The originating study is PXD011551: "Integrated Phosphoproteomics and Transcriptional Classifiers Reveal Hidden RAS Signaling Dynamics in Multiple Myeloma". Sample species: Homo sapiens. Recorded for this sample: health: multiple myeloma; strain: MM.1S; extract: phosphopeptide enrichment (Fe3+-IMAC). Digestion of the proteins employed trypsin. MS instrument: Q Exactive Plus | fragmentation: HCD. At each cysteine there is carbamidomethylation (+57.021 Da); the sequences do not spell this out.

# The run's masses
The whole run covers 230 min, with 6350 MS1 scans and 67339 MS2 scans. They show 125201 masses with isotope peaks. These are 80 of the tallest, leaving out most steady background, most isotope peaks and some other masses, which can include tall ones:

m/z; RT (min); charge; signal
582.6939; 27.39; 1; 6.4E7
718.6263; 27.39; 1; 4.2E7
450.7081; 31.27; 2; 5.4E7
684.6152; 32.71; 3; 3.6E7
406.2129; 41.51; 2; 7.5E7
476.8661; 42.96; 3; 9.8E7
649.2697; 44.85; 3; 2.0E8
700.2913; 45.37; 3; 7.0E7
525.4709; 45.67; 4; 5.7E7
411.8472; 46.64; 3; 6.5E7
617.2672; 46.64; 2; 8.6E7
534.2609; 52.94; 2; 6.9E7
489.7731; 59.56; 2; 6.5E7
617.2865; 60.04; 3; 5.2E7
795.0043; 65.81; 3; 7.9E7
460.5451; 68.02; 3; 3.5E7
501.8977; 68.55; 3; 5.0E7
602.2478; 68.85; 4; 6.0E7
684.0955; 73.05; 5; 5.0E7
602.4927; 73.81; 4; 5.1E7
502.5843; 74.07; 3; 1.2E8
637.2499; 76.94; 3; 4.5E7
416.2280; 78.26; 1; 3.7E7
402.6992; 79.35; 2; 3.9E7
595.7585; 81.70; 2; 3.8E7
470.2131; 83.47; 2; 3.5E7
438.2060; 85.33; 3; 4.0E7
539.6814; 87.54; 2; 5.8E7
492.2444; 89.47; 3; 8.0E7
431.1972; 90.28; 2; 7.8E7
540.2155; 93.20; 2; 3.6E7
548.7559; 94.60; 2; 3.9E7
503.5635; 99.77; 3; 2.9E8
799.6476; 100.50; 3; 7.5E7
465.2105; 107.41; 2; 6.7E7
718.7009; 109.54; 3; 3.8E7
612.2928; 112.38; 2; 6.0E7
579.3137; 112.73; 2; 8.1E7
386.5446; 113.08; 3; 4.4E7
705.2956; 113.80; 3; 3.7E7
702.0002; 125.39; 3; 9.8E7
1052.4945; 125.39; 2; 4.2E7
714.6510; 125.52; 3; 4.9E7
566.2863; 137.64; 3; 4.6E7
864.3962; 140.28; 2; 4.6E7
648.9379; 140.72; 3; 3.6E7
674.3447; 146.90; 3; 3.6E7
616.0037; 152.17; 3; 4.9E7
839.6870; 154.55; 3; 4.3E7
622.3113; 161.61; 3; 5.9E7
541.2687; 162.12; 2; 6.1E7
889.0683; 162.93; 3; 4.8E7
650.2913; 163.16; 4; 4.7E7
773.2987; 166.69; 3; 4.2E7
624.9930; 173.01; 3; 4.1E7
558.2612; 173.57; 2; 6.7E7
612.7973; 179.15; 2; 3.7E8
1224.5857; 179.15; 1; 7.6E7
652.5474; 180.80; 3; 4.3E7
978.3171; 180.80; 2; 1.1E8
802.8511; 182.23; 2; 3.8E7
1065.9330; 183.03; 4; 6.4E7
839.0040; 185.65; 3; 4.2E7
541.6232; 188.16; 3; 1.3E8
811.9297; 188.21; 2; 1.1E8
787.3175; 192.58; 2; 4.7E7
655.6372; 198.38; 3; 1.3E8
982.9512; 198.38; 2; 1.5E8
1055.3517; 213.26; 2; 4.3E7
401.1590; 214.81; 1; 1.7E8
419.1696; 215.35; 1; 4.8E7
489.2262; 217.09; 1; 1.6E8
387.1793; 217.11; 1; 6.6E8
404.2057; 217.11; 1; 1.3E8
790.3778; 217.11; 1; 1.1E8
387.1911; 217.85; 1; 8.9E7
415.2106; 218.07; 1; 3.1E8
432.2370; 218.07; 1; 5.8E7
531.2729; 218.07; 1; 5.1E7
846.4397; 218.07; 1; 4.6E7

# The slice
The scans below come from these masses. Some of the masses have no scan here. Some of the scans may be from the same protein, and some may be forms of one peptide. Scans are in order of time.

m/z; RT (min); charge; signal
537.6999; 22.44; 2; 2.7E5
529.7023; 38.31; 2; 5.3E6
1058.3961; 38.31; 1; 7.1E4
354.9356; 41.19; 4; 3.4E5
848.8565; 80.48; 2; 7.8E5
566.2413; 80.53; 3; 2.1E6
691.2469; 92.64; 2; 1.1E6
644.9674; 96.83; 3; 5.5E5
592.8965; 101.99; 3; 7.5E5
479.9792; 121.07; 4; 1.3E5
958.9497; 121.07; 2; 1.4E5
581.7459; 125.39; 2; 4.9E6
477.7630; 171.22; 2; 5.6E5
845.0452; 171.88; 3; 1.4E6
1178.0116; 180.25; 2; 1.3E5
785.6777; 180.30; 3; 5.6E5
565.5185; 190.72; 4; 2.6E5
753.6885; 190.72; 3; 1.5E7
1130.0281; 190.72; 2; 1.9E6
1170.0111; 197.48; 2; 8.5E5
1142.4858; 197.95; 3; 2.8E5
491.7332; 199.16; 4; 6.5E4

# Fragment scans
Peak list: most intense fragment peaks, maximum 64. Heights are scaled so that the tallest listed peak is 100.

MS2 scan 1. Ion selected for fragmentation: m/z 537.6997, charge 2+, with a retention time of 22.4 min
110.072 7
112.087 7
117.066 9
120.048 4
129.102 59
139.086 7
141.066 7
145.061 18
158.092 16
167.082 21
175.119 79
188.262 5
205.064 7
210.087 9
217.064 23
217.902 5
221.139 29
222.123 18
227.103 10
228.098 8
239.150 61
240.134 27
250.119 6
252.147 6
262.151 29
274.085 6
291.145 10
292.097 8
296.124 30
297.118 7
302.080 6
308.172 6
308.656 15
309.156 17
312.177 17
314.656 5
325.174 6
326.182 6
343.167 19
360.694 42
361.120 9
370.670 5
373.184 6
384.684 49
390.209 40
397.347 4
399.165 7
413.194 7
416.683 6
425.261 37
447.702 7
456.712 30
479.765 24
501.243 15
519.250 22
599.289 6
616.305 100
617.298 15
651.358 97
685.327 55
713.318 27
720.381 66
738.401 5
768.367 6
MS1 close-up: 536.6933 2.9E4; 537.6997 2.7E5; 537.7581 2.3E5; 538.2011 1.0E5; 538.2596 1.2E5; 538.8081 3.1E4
Labelled peaks: 616.305 [y5] | 175.119 [y1] | 685.327 [y6-H3PO4] | 390.209 [y3] | 262.151 [y2] | 519.250 [y4] | 343.167 [y6-H3PO4 2+] | 145.061 [b2] | 158.092 [y1-NH3] | 308.656 [y5 2+] | 501.243 [y4-H2O] | 117.066 [a2] | 361.120 [b4-H3PO4] | 292.097 [b3] | 228.098 [b3-CH4SO] | 112.087 [R-NH3 immonium] | 416.683 [y7-H3PO4 2+] | 373.184 [y3-NH3] | 274.085 [b3-H2O]
Interpretation: SGM(ox)S(ph)PEQSR 0.99
Source protein: Serine/arginine repetitive matrix protein 2 (SRRM2, Q9UQ35)

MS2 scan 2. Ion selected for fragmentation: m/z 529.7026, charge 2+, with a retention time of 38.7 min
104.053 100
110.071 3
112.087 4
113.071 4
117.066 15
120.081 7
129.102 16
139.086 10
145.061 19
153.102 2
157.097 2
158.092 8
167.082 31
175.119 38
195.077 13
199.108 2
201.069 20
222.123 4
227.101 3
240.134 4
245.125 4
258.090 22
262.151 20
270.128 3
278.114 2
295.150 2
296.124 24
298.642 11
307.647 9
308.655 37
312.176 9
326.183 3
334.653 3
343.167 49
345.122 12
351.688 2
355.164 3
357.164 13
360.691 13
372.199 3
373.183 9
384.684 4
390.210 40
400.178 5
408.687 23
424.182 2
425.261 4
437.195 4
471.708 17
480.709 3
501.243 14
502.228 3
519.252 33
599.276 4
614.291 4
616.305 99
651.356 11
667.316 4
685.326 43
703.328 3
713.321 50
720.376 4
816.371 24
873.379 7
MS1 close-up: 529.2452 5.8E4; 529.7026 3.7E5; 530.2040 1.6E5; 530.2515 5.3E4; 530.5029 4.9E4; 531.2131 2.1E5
Relative to scan 1, this peptide measures about 15.99 Da lighter. Recurring here: that scan's b2, y1, y2, y3, y4, y5 and y5 2+.
Labelled peaks: 104.053 [M immonium] | 616.305 [y5] | 343.167 [y6-H3PO4 2+] | 685.326 [y6-H3PO4] | 390.210 [y3] | 175.119 [y1] | 308.655 [y5 2+] | 519.252 [y4] | 816.371 [y7-H3PO4] | 408.687 [y7-H3PO4 2+] | 258.090 [b3-H2O] | 262.151 [y2] | 145.061 [b2] | 117.066 [a2] | 501.243 [y4-H2O] | 345.122 [b4-H3PO4] | 373.183 [y3-NH3] | 158.092 [y1-NH3] | 599.276 [y5-NH3] | 112.087 [R-NH3 immonium] | 245.125 [y2-NH3] | 437.195 [y8-H3PO4 2+] | 355.164 [PEQ internal] | 227.101 [PE internal] | 480.709 [precursor-H3PO4 2+] | 502.228 [y4-NH3] | 372.199 [y3-H2O] | 199.108 [PE-CO internal]
Interpretation: SGMS(ph)PEQSR 0.99
Source protein: Serine/arginine repetitive matrix protein 2 (SRRM2, Q9UQ35)

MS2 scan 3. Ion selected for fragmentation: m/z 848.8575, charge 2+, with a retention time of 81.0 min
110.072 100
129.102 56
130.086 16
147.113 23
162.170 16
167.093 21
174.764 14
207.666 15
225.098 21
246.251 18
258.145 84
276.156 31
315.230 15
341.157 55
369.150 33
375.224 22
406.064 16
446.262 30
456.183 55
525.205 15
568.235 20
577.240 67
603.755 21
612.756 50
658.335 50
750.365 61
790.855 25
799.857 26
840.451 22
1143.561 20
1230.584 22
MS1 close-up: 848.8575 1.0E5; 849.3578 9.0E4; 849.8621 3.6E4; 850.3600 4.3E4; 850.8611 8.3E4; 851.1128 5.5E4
Labelled peaks: 110.072 [H immonium] | 258.145 [y2-H2O] | 577.240 [b12-H3PO4 2+] | 129.102 [y1-H2O] | 456.183 [b5] | 341.157 [a4] | 658.335 [y6] | 612.756 [b13-H3PO4 2+] | 369.150 [b4] | 276.156 [y2] | 446.262 [y4] | 147.113 [y1] | 375.224 [y3] | 840.451 [y8-H3PO4] | 1230.584 [y12-H3PO4] | 225.098 [HS internal] | 1143.561 [y11-H3PO4] | 130.086 [y1-NH3] | 525.205 [b6-H2O]
Interpretation: SSGHSSSELS(ph)PDAVEK 0.95
Source protein: Serine/arginine repetitive matrix protein 2 (SRRM2, Q9UQ35)

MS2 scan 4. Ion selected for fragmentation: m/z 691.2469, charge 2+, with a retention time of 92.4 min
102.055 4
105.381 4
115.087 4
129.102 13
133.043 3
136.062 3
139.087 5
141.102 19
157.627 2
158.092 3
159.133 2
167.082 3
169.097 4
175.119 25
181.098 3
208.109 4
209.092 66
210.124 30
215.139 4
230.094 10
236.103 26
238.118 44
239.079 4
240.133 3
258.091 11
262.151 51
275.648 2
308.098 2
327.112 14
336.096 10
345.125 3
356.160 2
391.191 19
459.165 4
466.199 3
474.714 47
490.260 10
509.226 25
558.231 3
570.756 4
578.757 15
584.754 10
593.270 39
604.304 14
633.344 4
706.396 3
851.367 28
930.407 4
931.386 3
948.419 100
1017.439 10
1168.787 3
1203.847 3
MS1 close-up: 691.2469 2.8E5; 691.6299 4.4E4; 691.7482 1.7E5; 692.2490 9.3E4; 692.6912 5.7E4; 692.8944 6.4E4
Labelled peaks: 948.419 [y8] | 262.151 [y2] | 474.714 [y8 2+] | 851.367 [y7] | 509.226 [y9-H3PO4 2+] | 175.119 [y1] | 391.191 [y3] | 604.304 [y5] | 327.112 [PCS-H2O internal] | 258.091 [PC internal] | 230.094 [PC-CO internal] | 490.260 [y4] | 336.096 [b3-H3PO4] | 1017.439 [y9-H3PO4] | 930.407 [y8-H2O] | 169.097 [b2-H3PO4] | 239.079 [a2] | 102.055 [E immonium] | 459.165 [PCSN internal] | 133.043 [C(cam) immonium] | 931.386 [y8-NH3] | 466.199 [y8-NH3 2+] | 345.125 [PCS internal] | 558.231 [PCSNV internal] | 158.092 [y1-NH3]
Interpretation: S(ph)VS(ph)PCSNVESR 0.99
Source protein: Serine/arginine repetitive matrix protein 2 (SRRM2, Q9UQ35)

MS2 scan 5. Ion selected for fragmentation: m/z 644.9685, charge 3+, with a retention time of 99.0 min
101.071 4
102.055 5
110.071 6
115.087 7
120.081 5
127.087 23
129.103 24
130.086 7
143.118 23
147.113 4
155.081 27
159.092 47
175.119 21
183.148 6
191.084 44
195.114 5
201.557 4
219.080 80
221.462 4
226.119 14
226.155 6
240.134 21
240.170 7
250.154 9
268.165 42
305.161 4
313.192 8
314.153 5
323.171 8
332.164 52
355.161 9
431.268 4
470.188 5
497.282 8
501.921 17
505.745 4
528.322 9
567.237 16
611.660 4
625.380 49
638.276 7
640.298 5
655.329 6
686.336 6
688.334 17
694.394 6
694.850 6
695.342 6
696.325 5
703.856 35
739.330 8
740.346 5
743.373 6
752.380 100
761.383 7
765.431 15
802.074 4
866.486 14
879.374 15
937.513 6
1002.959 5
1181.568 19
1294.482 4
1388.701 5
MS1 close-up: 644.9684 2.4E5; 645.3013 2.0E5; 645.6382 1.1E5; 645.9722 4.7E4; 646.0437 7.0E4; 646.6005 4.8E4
Labelled peaks: 752.380 [y14-H3PO4 2+] | 219.080 [b2] | 332.164 [b3] | 625.380 [y5] | 191.084 [a2] | 268.165 [b3-CH4SO] | 703.856 [y13-H3PO4 2+] | 155.081 [b2-CH4SO] | 129.103 [y1-H2O] | 567.237 [PPQED internal] | 765.431 [y7-H3PO4] | 226.119 [PQ internal] | 866.486 [y8-H3PO4] | 528.322 [y4] | 355.161 [PQE internal] | 313.192 [y5 2+] | 323.171 [PPQ internal] | 130.086 [y1-NH3] | 638.276 [PPQEDA internal] | 694.394 [y6-H3PO4] | 937.513 [y9-H3PO4] | 655.329 [y12-H3PO4 2+] | 102.055 [E immonium] | 195.114 [PP internal] | 470.188 [PQED internal] | 314.153 [b3-H2O] | 640.298 [y11 2+] | 431.268 [y3] | 101.071 [Q immonium] | 147.113 [y1]
Interpretation: M(ox)ALPPQEDATAS(ph)PPRQK 0.99
Source protein: Serine/arginine repetitive matrix protein 2 (SRRM2, Q9UQ35)

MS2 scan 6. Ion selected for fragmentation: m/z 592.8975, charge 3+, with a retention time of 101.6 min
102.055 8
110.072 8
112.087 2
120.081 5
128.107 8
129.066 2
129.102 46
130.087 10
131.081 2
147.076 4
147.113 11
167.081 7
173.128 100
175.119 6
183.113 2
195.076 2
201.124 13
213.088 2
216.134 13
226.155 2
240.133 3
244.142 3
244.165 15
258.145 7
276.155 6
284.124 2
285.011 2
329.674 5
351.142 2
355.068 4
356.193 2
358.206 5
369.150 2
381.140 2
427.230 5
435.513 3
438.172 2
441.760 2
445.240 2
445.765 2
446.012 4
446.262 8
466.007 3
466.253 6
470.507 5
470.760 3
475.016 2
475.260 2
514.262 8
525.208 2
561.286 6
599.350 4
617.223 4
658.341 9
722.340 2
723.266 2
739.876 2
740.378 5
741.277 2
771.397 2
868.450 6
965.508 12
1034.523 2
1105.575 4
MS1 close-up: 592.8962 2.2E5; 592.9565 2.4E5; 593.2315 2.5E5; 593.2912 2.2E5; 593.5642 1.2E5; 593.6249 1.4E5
Labelled peaks: 129.102 [y1-H2O] | 147.113 [y1] | 130.087 [y1-NH3] | 658.341 [y6] | 446.262 [y4] | 102.055 [E immonium] | 110.072 [H immonium] | 258.145 [y2-H2O] | 276.155 [y2] | 561.286 [y5] | 329.674 [y6 2+] | 147.076 [a2] | 617.223 [b12-H3PO4 2+] | 741.277 [b8-H3PO4] | 284.124 [PDA internal] | 525.208 [b6-H3PO4] | 438.172 [b5-H3PO4] | 369.150 [b4] | 351.142 [b4-H2O]
Interpretation: SSGHS(ph)SSELS(ph)PDAVEK 0.35; alternatively SSGHSSS(ph)ELS(ph)PDAVEK 0.25; alternatively SSGHSS(ph)SELS(ph)PDAVEK 0.20; alternatively SS(ph)GHSSSELS(ph)PDAVEK 0.10
Source protein: Serine/arginine repetitive matrix protein 2 (SRRM2, Q9UQ35)

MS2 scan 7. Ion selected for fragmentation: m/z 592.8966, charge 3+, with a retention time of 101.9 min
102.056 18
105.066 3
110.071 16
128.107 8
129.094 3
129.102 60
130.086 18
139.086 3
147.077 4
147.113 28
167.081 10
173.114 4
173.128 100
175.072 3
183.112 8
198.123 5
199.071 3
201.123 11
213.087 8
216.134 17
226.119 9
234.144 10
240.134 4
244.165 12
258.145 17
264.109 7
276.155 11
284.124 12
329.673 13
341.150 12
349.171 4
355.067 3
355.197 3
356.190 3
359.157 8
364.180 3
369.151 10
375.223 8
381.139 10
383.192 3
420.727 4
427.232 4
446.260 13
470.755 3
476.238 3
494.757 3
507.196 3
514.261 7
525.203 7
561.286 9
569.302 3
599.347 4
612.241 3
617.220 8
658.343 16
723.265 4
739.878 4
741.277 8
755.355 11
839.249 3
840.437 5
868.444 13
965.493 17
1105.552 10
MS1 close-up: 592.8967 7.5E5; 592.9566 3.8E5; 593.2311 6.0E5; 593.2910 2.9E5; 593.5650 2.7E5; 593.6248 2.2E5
Labelled peaks: 129.102 [y1-H2O] | 147.113 [y1] | 102.056 [E immonium] | 130.086 [y1-NH3] | 258.145 [y2-H2O] | 110.071 [H immonium] | 658.343 [y6] | 329.673 [y6 2+] | 446.260 [y4] | 284.124 [PDA internal] | 276.155 [y2] | 369.151 [b4] | 561.286 [y5] | 375.223 [y3] | 617.220 [b12-H3PO4 2+] | 741.277 [b8-H3PO4] | 525.203 [b6-H3PO4] | 840.437 [y8-H3PO4] | 147.077 [a2] | 420.727 [y8-H3PO4 2+] | 364.180 [y7-H3PO4 2+] | 839.249 [b8] | 383.192 [PDAV internal] | 175.072 [b2] | 612.241 [b7-H3PO4]
Interpretation: SSGHS(ph)SSELS(ph)PDAVEK 0.40; alternatively SSGHSS(ph)SELS(ph)PDAVEK 0.40; alternatively SSGHSSS(ph)ELS(ph)PDAVEK 0.15
Source protein: Serine/arginine repetitive matrix protein 2 (SRRM2, Q9UQ35)

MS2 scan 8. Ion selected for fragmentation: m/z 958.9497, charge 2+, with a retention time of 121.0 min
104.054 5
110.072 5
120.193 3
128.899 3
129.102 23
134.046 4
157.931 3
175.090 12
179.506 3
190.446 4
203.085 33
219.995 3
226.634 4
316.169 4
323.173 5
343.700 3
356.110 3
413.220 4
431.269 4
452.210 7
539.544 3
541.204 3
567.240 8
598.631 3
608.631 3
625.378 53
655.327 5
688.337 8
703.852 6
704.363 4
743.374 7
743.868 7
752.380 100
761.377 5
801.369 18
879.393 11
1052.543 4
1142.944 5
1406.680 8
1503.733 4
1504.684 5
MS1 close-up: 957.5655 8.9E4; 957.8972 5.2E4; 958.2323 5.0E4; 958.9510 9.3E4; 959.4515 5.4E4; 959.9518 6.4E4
Compared with scan 5, this peptide measures about 16.00 Da lighter. Recurring here: that scan's y3 and y5. Moved by the same mass: that scan's b2 to 203.085, b3 to 316.169.
Labelled peaks: 752.380 [y14-H3PO4 2+] | 625.378 [y5] | 203.085 [b2] | 129.102 [y1-H2O] | 801.369 [y14 2+] | 175.090 [a2] | 567.240 [PPQED internal] | 452.210 [PPQE internal] | 703.852 [y13-H3PO4 2+] | 1504.684 [y13] | 323.173 [PPQ internal] | 655.327 [y12-H3PO4 2+] | 104.054 [M immonium] | 1052.543 [y10-H3PO4] | 413.220 [b4] | 316.169 [b3] | 431.269 [y3]
Interpretation: MALPPQEDATAS(ph)PPRQK 0.85; alternatively something unlisted 0.15
Source protein: Serine/arginine repetitive matrix protein 2 (SRRM2, Q9UQ35)

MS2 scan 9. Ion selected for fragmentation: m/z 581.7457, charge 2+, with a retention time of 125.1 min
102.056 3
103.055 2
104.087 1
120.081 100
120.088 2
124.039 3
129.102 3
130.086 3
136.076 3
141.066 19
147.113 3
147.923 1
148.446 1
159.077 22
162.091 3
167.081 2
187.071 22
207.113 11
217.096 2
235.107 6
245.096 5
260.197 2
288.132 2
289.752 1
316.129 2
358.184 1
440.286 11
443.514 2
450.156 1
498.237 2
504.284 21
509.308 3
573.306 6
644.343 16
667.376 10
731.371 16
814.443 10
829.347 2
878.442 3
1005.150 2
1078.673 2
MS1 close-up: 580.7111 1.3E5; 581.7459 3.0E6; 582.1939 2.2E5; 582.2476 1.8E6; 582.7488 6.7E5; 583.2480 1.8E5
Labelled peaks: 120.081 [F immonium] | 187.071 [b2] | 159.077 [a2] | 504.284 [y4] | 644.343 [y6-H3PO4] | 731.371 [y7-H3PO4] | 440.286 [y4-CH4SO] | 207.113 [FS-CO internal] | 235.107 [FS internal] | 573.306 [y5-H3PO4] | 245.096 [PM(ox) internal] | 130.086 [y1-NH3] | 129.102 [y1-H2O] | 147.113 [y1] | 878.442 [y8-H3PO4] | 102.056 [E immonium] | 217.096 [FS-H2O internal] | 260.197 [y2] | 829.347 [y7] | 316.129 [b3-H2O]
Interpretation: GEFSAS(ph)PM(ox)LK 0.99
Source protein: Serine/arginine repetitive matrix protein 2 (SRRM2, Q9UQ35)

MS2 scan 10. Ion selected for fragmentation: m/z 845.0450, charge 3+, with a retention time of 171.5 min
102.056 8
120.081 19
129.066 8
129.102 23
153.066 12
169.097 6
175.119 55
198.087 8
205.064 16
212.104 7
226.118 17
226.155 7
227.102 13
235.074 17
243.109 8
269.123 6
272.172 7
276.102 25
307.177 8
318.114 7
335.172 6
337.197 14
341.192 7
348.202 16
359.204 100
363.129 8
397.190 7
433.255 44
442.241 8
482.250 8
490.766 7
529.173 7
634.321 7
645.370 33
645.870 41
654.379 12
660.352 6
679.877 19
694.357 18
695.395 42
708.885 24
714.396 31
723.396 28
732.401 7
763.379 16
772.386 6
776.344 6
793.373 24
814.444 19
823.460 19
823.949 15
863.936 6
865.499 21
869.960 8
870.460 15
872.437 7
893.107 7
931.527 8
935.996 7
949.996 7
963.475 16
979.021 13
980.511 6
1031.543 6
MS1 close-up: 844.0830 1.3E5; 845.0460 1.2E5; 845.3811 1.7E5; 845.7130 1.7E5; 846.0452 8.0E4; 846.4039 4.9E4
Labelled peaks: 359.204 [y3] | 175.119 [y1] | 433.255 [y8-H3PO4 2+] | 695.395 [y6-H3PO4] | 645.870 [y12-H3PO4 2+ M+1] | 645.370 [y12-H3PO4 2+] | 276.102 [b3] | 793.373 [y6] | 865.499 [y8-H3PO4] | 694.357 [y12 2+] | 235.074 [M(ox)S internal] | 205.064 [GM(ox) internal] | 348.202 [y6-H3PO4 2+] | 963.475 [y8] | 363.129 [b4] | 243.109 [NQ internal] | 129.066 [b2] | 442.241 [y4-H3PO4] | 341.192 [y3-H2O] | 872.437 [y16-H3PO4 2+] | 212.104 [b3-CH4SO] | 490.766 [y9-H3PO4 2+] | 397.190 [y6 2+] | 772.386 [y14-H3PO4 2+] | 776.344 [y6-NH3]
Interpretation: AGM(ox)SSNQSISS(ph)PVLDAVPRT(ph)PSR 0.65; alternatively AGM(ox)SSNQS(ph)ISSPVLDAVPRT(ph)PSR 0.15; alternatively AGM(ox)SSNQSIS(ph)SPVLDAVPRT(ph)PSR 0.10
Source protein: Serine/arginine repetitive matrix protein 2 (SRRM2, Q9UQ35)

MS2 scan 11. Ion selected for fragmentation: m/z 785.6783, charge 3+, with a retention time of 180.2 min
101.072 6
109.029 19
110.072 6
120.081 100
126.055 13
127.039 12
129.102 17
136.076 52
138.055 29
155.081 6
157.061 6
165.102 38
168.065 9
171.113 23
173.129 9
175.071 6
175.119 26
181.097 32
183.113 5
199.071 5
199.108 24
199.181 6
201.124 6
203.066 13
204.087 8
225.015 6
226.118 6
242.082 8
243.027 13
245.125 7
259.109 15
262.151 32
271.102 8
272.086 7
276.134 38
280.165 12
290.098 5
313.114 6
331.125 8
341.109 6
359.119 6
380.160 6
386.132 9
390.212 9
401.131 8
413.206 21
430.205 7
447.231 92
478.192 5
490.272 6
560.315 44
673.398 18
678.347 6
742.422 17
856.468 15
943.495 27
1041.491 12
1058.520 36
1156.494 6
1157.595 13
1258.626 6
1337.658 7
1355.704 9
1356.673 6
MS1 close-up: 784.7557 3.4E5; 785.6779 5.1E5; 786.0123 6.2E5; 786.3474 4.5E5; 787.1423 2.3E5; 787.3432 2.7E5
Labelled peaks: 120.081 [F immonium] | 447.231 [y4] | 136.076 [Y immonium] | 560.315 [y5] | 276.134 [b2] | 1058.520 [y10-H3PO4] | 262.151 [y2] | 181.097 [PT-H2O internal] | 943.495 [y9-H3PO4] | 175.119 [y1] | 199.108 [PT internal] | 171.113 [LG internal] | 413.206 [PTVD internal] | 673.398 [y6] | 742.422 [y7-H3PO4] | 259.109 [b2-NH3] | 856.468 [y8-H3PO4] | 1157.595 [y11-H3PO4] | 203.066 [SD internal] | 390.212 [y3] | 173.129 [TV-CO internal] | 1355.704 [y13-H3PO4] | 331.125 [QSD internal] | 272.086 [SDS-H2O internal] | 245.125 [y2-NH3] | 430.205 [y4-NH3] | 101.072 [Q immonium] | 678.347 [y13-H3PO4 2+] | 157.061 [SS-H2O internal] | 1258.626 [y12-H3PO4] | 1156.494 [y10] | 175.071 [SS internal] | 201.124 [TV internal] | 313.114 [QSD-H2O internal] | 183.113 [TV-H2O internal] | 478.192 [b4] | 290.098 [SDS internal]
Interpretation: FQSDSSSYPTVDSNS(ph)LLGQSR 0.98
Source protein: Serine/arginine repetitive matrix protein 2 (SRRM2, Q9UQ35)

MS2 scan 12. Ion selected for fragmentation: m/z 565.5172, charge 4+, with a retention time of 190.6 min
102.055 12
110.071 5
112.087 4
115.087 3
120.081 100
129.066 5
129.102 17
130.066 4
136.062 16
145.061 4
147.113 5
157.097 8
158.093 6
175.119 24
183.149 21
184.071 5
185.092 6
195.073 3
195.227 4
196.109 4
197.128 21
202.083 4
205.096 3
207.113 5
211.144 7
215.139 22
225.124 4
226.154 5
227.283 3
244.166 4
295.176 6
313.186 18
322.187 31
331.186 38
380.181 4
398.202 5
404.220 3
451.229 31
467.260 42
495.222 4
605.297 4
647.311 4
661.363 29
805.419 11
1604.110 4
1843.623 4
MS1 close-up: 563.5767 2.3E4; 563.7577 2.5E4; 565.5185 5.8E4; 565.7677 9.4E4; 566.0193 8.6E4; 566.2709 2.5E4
Labelled peaks: 120.081 [F immonium] | 331.186 [y5 2+] | 322.187 [y2] | 451.229 [y3] | 661.363 [y5] | 175.119 [y1] | 215.139 [a2] | 183.149 [PL-CO internal] | 102.055 [a1] | 805.419 [y7] | 157.097 [SP-CO internal] | 211.144 [PL internal] | 185.092 [SP internal] | 158.093 [y1-NH3] | 184.071 [SN-H2O internal] | 225.124 [b2-H2O] | 605.297 [b11-H3PO4 2+] | 145.061 [GS internal] | 202.083 [SN internal] | 112.087 [R-NH3 immonium] | 205.096 [FG internal]
Interpretation: ELSNS(ph)PLRENSFGSPLEFR 0.65; alternatively ELS(ph)NSPLRENSFGSPLEFR 0.15; alternatively ELSNSPLRENS(ph)FGSPLEFR 0.05
Source protein: Serine/arginine repetitive matrix protein 2 (SRRM2, Q9UQ35)

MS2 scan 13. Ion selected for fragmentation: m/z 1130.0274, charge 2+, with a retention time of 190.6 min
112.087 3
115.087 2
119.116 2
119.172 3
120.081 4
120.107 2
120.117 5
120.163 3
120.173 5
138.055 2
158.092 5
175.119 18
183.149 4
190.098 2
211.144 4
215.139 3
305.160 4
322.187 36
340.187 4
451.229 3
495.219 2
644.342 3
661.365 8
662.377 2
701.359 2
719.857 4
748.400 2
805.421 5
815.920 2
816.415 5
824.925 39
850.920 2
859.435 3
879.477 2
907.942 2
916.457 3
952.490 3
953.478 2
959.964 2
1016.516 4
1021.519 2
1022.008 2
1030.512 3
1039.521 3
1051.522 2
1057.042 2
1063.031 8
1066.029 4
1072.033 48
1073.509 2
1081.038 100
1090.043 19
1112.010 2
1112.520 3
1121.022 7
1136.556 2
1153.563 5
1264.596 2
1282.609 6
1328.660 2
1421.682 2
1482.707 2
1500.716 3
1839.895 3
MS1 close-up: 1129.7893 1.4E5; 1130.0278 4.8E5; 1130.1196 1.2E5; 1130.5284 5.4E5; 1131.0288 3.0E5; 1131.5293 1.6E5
Labelled peaks: 1081.038 [precursor-H3PO4 2+] | 824.925 [y14 2+] | 322.187 [y2] | 175.119 [y1] | 661.365 [y5] | 1121.022 [precursor-H2O 2+] | 1282.609 [y11] | 1153.563 [y10] | 158.092 [y1-NH3] | 805.421 [y7] | 816.415 [y14-NH3 2+] | 305.160 [y2-NH3] | 719.857 [y12 2+] | 340.187 [PLE internal] | 120.081 [F immonium] | 183.149 [PL-CO internal] | 1016.516 [y18-H3PO4 2+] | 211.144 [PL internal] | 952.490 [y8] | 644.342 [y5-NH3] | 1839.895 [b17-H3PO4] | 215.139 [a2] | 859.435 [y15-H3PO4 2+] | 1039.521 [y9] | 916.457 [y16-H3PO4 2+] | 1500.716 [b14-H3PO4] | 451.229 [y3] | 112.087 [R-NH3 immonium] | 748.400 [y6] | 1264.596 [y11-H2O] | 815.920 [y14-H2O 2+] | 1421.682 [y12-NH3] | 1021.519 [y9-H2O]
Interpretation: ELSNS(ph)PLRENSFGSPLEFR 0.99
Source protein: Serine/arginine repetitive matrix protein 2 (SRRM2, Q9UQ35)

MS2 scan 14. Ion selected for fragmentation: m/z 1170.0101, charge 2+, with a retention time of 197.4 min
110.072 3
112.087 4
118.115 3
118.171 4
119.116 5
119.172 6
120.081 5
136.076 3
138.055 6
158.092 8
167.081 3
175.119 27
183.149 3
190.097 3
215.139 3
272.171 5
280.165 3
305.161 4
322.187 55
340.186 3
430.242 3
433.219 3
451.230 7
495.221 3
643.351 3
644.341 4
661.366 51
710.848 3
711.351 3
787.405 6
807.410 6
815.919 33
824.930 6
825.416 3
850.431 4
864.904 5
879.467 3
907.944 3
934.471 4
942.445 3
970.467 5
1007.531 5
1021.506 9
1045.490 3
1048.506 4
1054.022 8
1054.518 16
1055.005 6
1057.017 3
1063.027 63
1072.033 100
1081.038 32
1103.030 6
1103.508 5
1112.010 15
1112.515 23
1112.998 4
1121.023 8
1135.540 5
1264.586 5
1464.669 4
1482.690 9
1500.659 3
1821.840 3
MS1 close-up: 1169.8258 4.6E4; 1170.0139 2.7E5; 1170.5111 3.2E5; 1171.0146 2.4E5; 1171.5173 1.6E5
Relative to scan 13, this peptide measures about 79.97 Da heavier. The peaks in common include scan 13's y1, y2, y3 and y5. Moved by the same mass, divided by the ion's charge: scan 13's y14 2+ to 864.904.
Labelled peaks: 322.187 [y2] | 661.366 [y5] | 815.919 [y14-H3PO4 2+] | 175.119 [y1] | 1021.506 [y9-H3PO4] | 1121.023 [precursor-H3PO4 2+] | 158.092 [y1-NH3] | 451.230 [y3] | 787.405 [y7-H3PO4] | 1264.586 [y11-H3PO4] | 864.904 [y14 2+] | 120.081 [F immonium] | 112.087 [R-NH3 immonium] | 305.161 [y2-NH3] | 934.471 [y8-H3PO4] | 644.341 [y5-NH3] | 215.139 [a2] | 879.467 [b8-H3PO4] | 711.351 [y12-H3PO4 2+ M+1] | 1500.659 [y12-H2O] | 643.351 [y5-H2O] | 710.848 [y12-H3PO4 2+] | 433.219 [y3-H2O] | 340.186 [PLE internal]
Interpretation: ELSNS(ph)PLRENSFGS(ph)PLEFR 0.65; alternatively ELS(ph)NSPLRENSFGS(ph)PLEFR 0.35
Source protein: Serine/arginine repetitive matrix protein 2 (SRRM2, Q9UQ35)

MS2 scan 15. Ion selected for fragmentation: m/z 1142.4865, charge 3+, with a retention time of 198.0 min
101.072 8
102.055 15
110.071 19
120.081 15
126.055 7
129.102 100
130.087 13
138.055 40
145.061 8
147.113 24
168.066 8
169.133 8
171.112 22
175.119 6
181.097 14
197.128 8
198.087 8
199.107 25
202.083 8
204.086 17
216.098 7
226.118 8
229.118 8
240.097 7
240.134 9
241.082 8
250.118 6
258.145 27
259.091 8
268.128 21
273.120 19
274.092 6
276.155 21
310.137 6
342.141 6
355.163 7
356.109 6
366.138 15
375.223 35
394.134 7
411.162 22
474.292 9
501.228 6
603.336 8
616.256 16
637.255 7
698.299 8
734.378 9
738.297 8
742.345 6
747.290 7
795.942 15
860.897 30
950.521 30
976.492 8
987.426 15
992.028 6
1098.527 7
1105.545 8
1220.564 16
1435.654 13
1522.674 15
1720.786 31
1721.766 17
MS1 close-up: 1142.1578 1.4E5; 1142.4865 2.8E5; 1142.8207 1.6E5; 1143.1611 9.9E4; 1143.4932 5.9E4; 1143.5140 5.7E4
Labelled peaks: 129.102 [y1-H2O] | 375.223 [y3] | 1720.786 [y15] | 860.897 [y15 2+] | 258.145 [y2-H2O] | 147.113 [y1] | 276.155 [y2] | 273.120 [b4] | 616.256 [PTSSQD internal] | 1220.564 [y10] | 1522.674 [y13] | 102.055 [E immonium] | 1435.654 [y12] | 130.087 [y1-NH3] | 734.378 [y6] | 474.292 [y4] | 1105.545 [y9] | 145.061 [b2] | 976.492 [y8] | 198.087 [b3-H2O] | 603.336 [y5] | 101.072 [Q immonium] | 747.290 [b15-H3PO4 2+] | 216.098 [b3] | 501.228 [PTSSQ internal] | 342.141 [b5-H2O]
Interpretation: SGAGSS(ph)PETKEQNS(ph)ALPTSSQDEELMEVVEK isolated at M+1 0.50; alternatively SGAGS(ph)S(ph)PETKEQNSALPTSSQDEELMEVVEK isolated at M+1 0.15; alternatively SGAGSS(ph)PET(ph)KEQNSALPTSSQDEELMEVVEK isolated at M+1 0.15; alternatively SGAGSSPET(ph)KEQNS(ph)ALPTSSQDEELMEVVEK isolated at M+1 0.10; alternatively something unlisted 0.10
Source protein: Serine/arginine repetitive matrix protein 2 (SRRM2, Q9UQ35)

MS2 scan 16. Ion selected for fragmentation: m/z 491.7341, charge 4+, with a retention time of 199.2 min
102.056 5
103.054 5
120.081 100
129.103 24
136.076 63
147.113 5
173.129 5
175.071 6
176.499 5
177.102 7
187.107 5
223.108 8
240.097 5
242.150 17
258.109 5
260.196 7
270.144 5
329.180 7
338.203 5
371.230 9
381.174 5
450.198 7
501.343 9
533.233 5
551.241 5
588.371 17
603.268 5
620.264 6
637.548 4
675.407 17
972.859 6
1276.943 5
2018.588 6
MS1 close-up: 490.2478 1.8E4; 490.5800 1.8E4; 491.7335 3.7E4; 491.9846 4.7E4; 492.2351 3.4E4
Labelled peaks: 120.081 [F immonium] | 136.076 [Y immonium] | 129.103 [y1-H2O] | 242.150 [LQ internal] | 675.407 [y6] | 588.371 [y5] | 371.230 [y3-NH3] | 501.343 [y4] | 329.180 [SLQ internal] | 260.196 [y2] | 175.071 [b2] | 338.203 [y6 2+] | 258.109 [b3-H3PO4] | 102.056 [E immonium] | 147.113 [y1] | 187.107 [VS internal]
Interpretation: SST(ph)PPGESYFGVSSLQLK 0.60; alternatively SSTPPGES(ph)YFGVSSLQLK 0.20; alternatively SSTPPGESY(ph)FGVSSLQLK 0.10; alternatively something unlisted 0.10
Source protein: Serine/arginine repetitive matrix protein 2 (SRRM2, Q9UQ35)

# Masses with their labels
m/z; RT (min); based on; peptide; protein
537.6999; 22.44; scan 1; SGM(ox)S(ph)PEQSR; SRRM2
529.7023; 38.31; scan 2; SGMS(ph)PEQSR; SRRM2
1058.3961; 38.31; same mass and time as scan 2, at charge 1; SGMS(ph)PEQSR; SRRM2
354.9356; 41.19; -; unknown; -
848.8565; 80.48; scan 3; SSGHSSSELS(ph)PDAVEK; SRRM2
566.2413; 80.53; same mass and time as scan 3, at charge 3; SSGHSSSELS(ph)PDAVEK; SRRM2
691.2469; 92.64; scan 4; S(ph)VS(ph)PCSNVESR; SRRM2
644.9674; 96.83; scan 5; M(ox)ALPPQEDATAS(ph)PPRQK; SRRM2
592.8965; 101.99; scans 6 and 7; SSGHS(ph)SSELS(ph)PDAVEK (site uncertain); SRRM2
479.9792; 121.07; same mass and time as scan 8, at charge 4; MALPPQEDATAS(ph)PPRQK; SRRM2
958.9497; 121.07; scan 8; MALPPQEDATAS(ph)PPRQK; SRRM2
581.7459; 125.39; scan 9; GEFSAS(ph)PM(ox)LK; SRRM2
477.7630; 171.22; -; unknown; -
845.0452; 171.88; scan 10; AGM(ox)SSNQSISS(ph)PVLDAVPRT(ph)PSR (site uncertain); SRRM2
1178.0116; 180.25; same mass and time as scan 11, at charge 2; FQSDSSSYPTVDSNS(ph)LLGQSR; SRRM2
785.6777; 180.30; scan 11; FQSDSSSYPTVDSNS(ph)LLGQSR; SRRM2
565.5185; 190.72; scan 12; ELSNS(ph)PLRENSFGSPLEFR (site uncertain); SRRM2
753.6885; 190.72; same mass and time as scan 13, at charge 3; ELSNS(ph)PLRENSFGSPLEFR; SRRM2
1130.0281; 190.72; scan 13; ELSNS(ph)PLRENSFGSPLEFR; SRRM2
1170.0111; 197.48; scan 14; ELSNS(ph)PLRENSFGS(ph)PLEFR (site uncertain); SRRM2
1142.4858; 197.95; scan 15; SGAGSS(ph)PETKEQNS(ph)ALPTSSQDEELMEVVEK isolated at M+1 (site uncertain); SRRM2
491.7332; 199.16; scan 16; SST(ph)PPGESYFGVSSLQLK (site uncertain); SRRM2

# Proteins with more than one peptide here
- Scans 1, 2, 3, 4, 5, 6, 7, 8, 9, 10, 11, 12, 13, 14, 15 and 16: 10 peptides of Serine/arginine repetitive matrix protein 2 (SRRM2, Q9UQ35). These scans cover residues 952-962, 1041-1058, 1119-1158, 1168-1184, 1214-1244, 1316-1334 and 1378-1416 of its 2752 residues.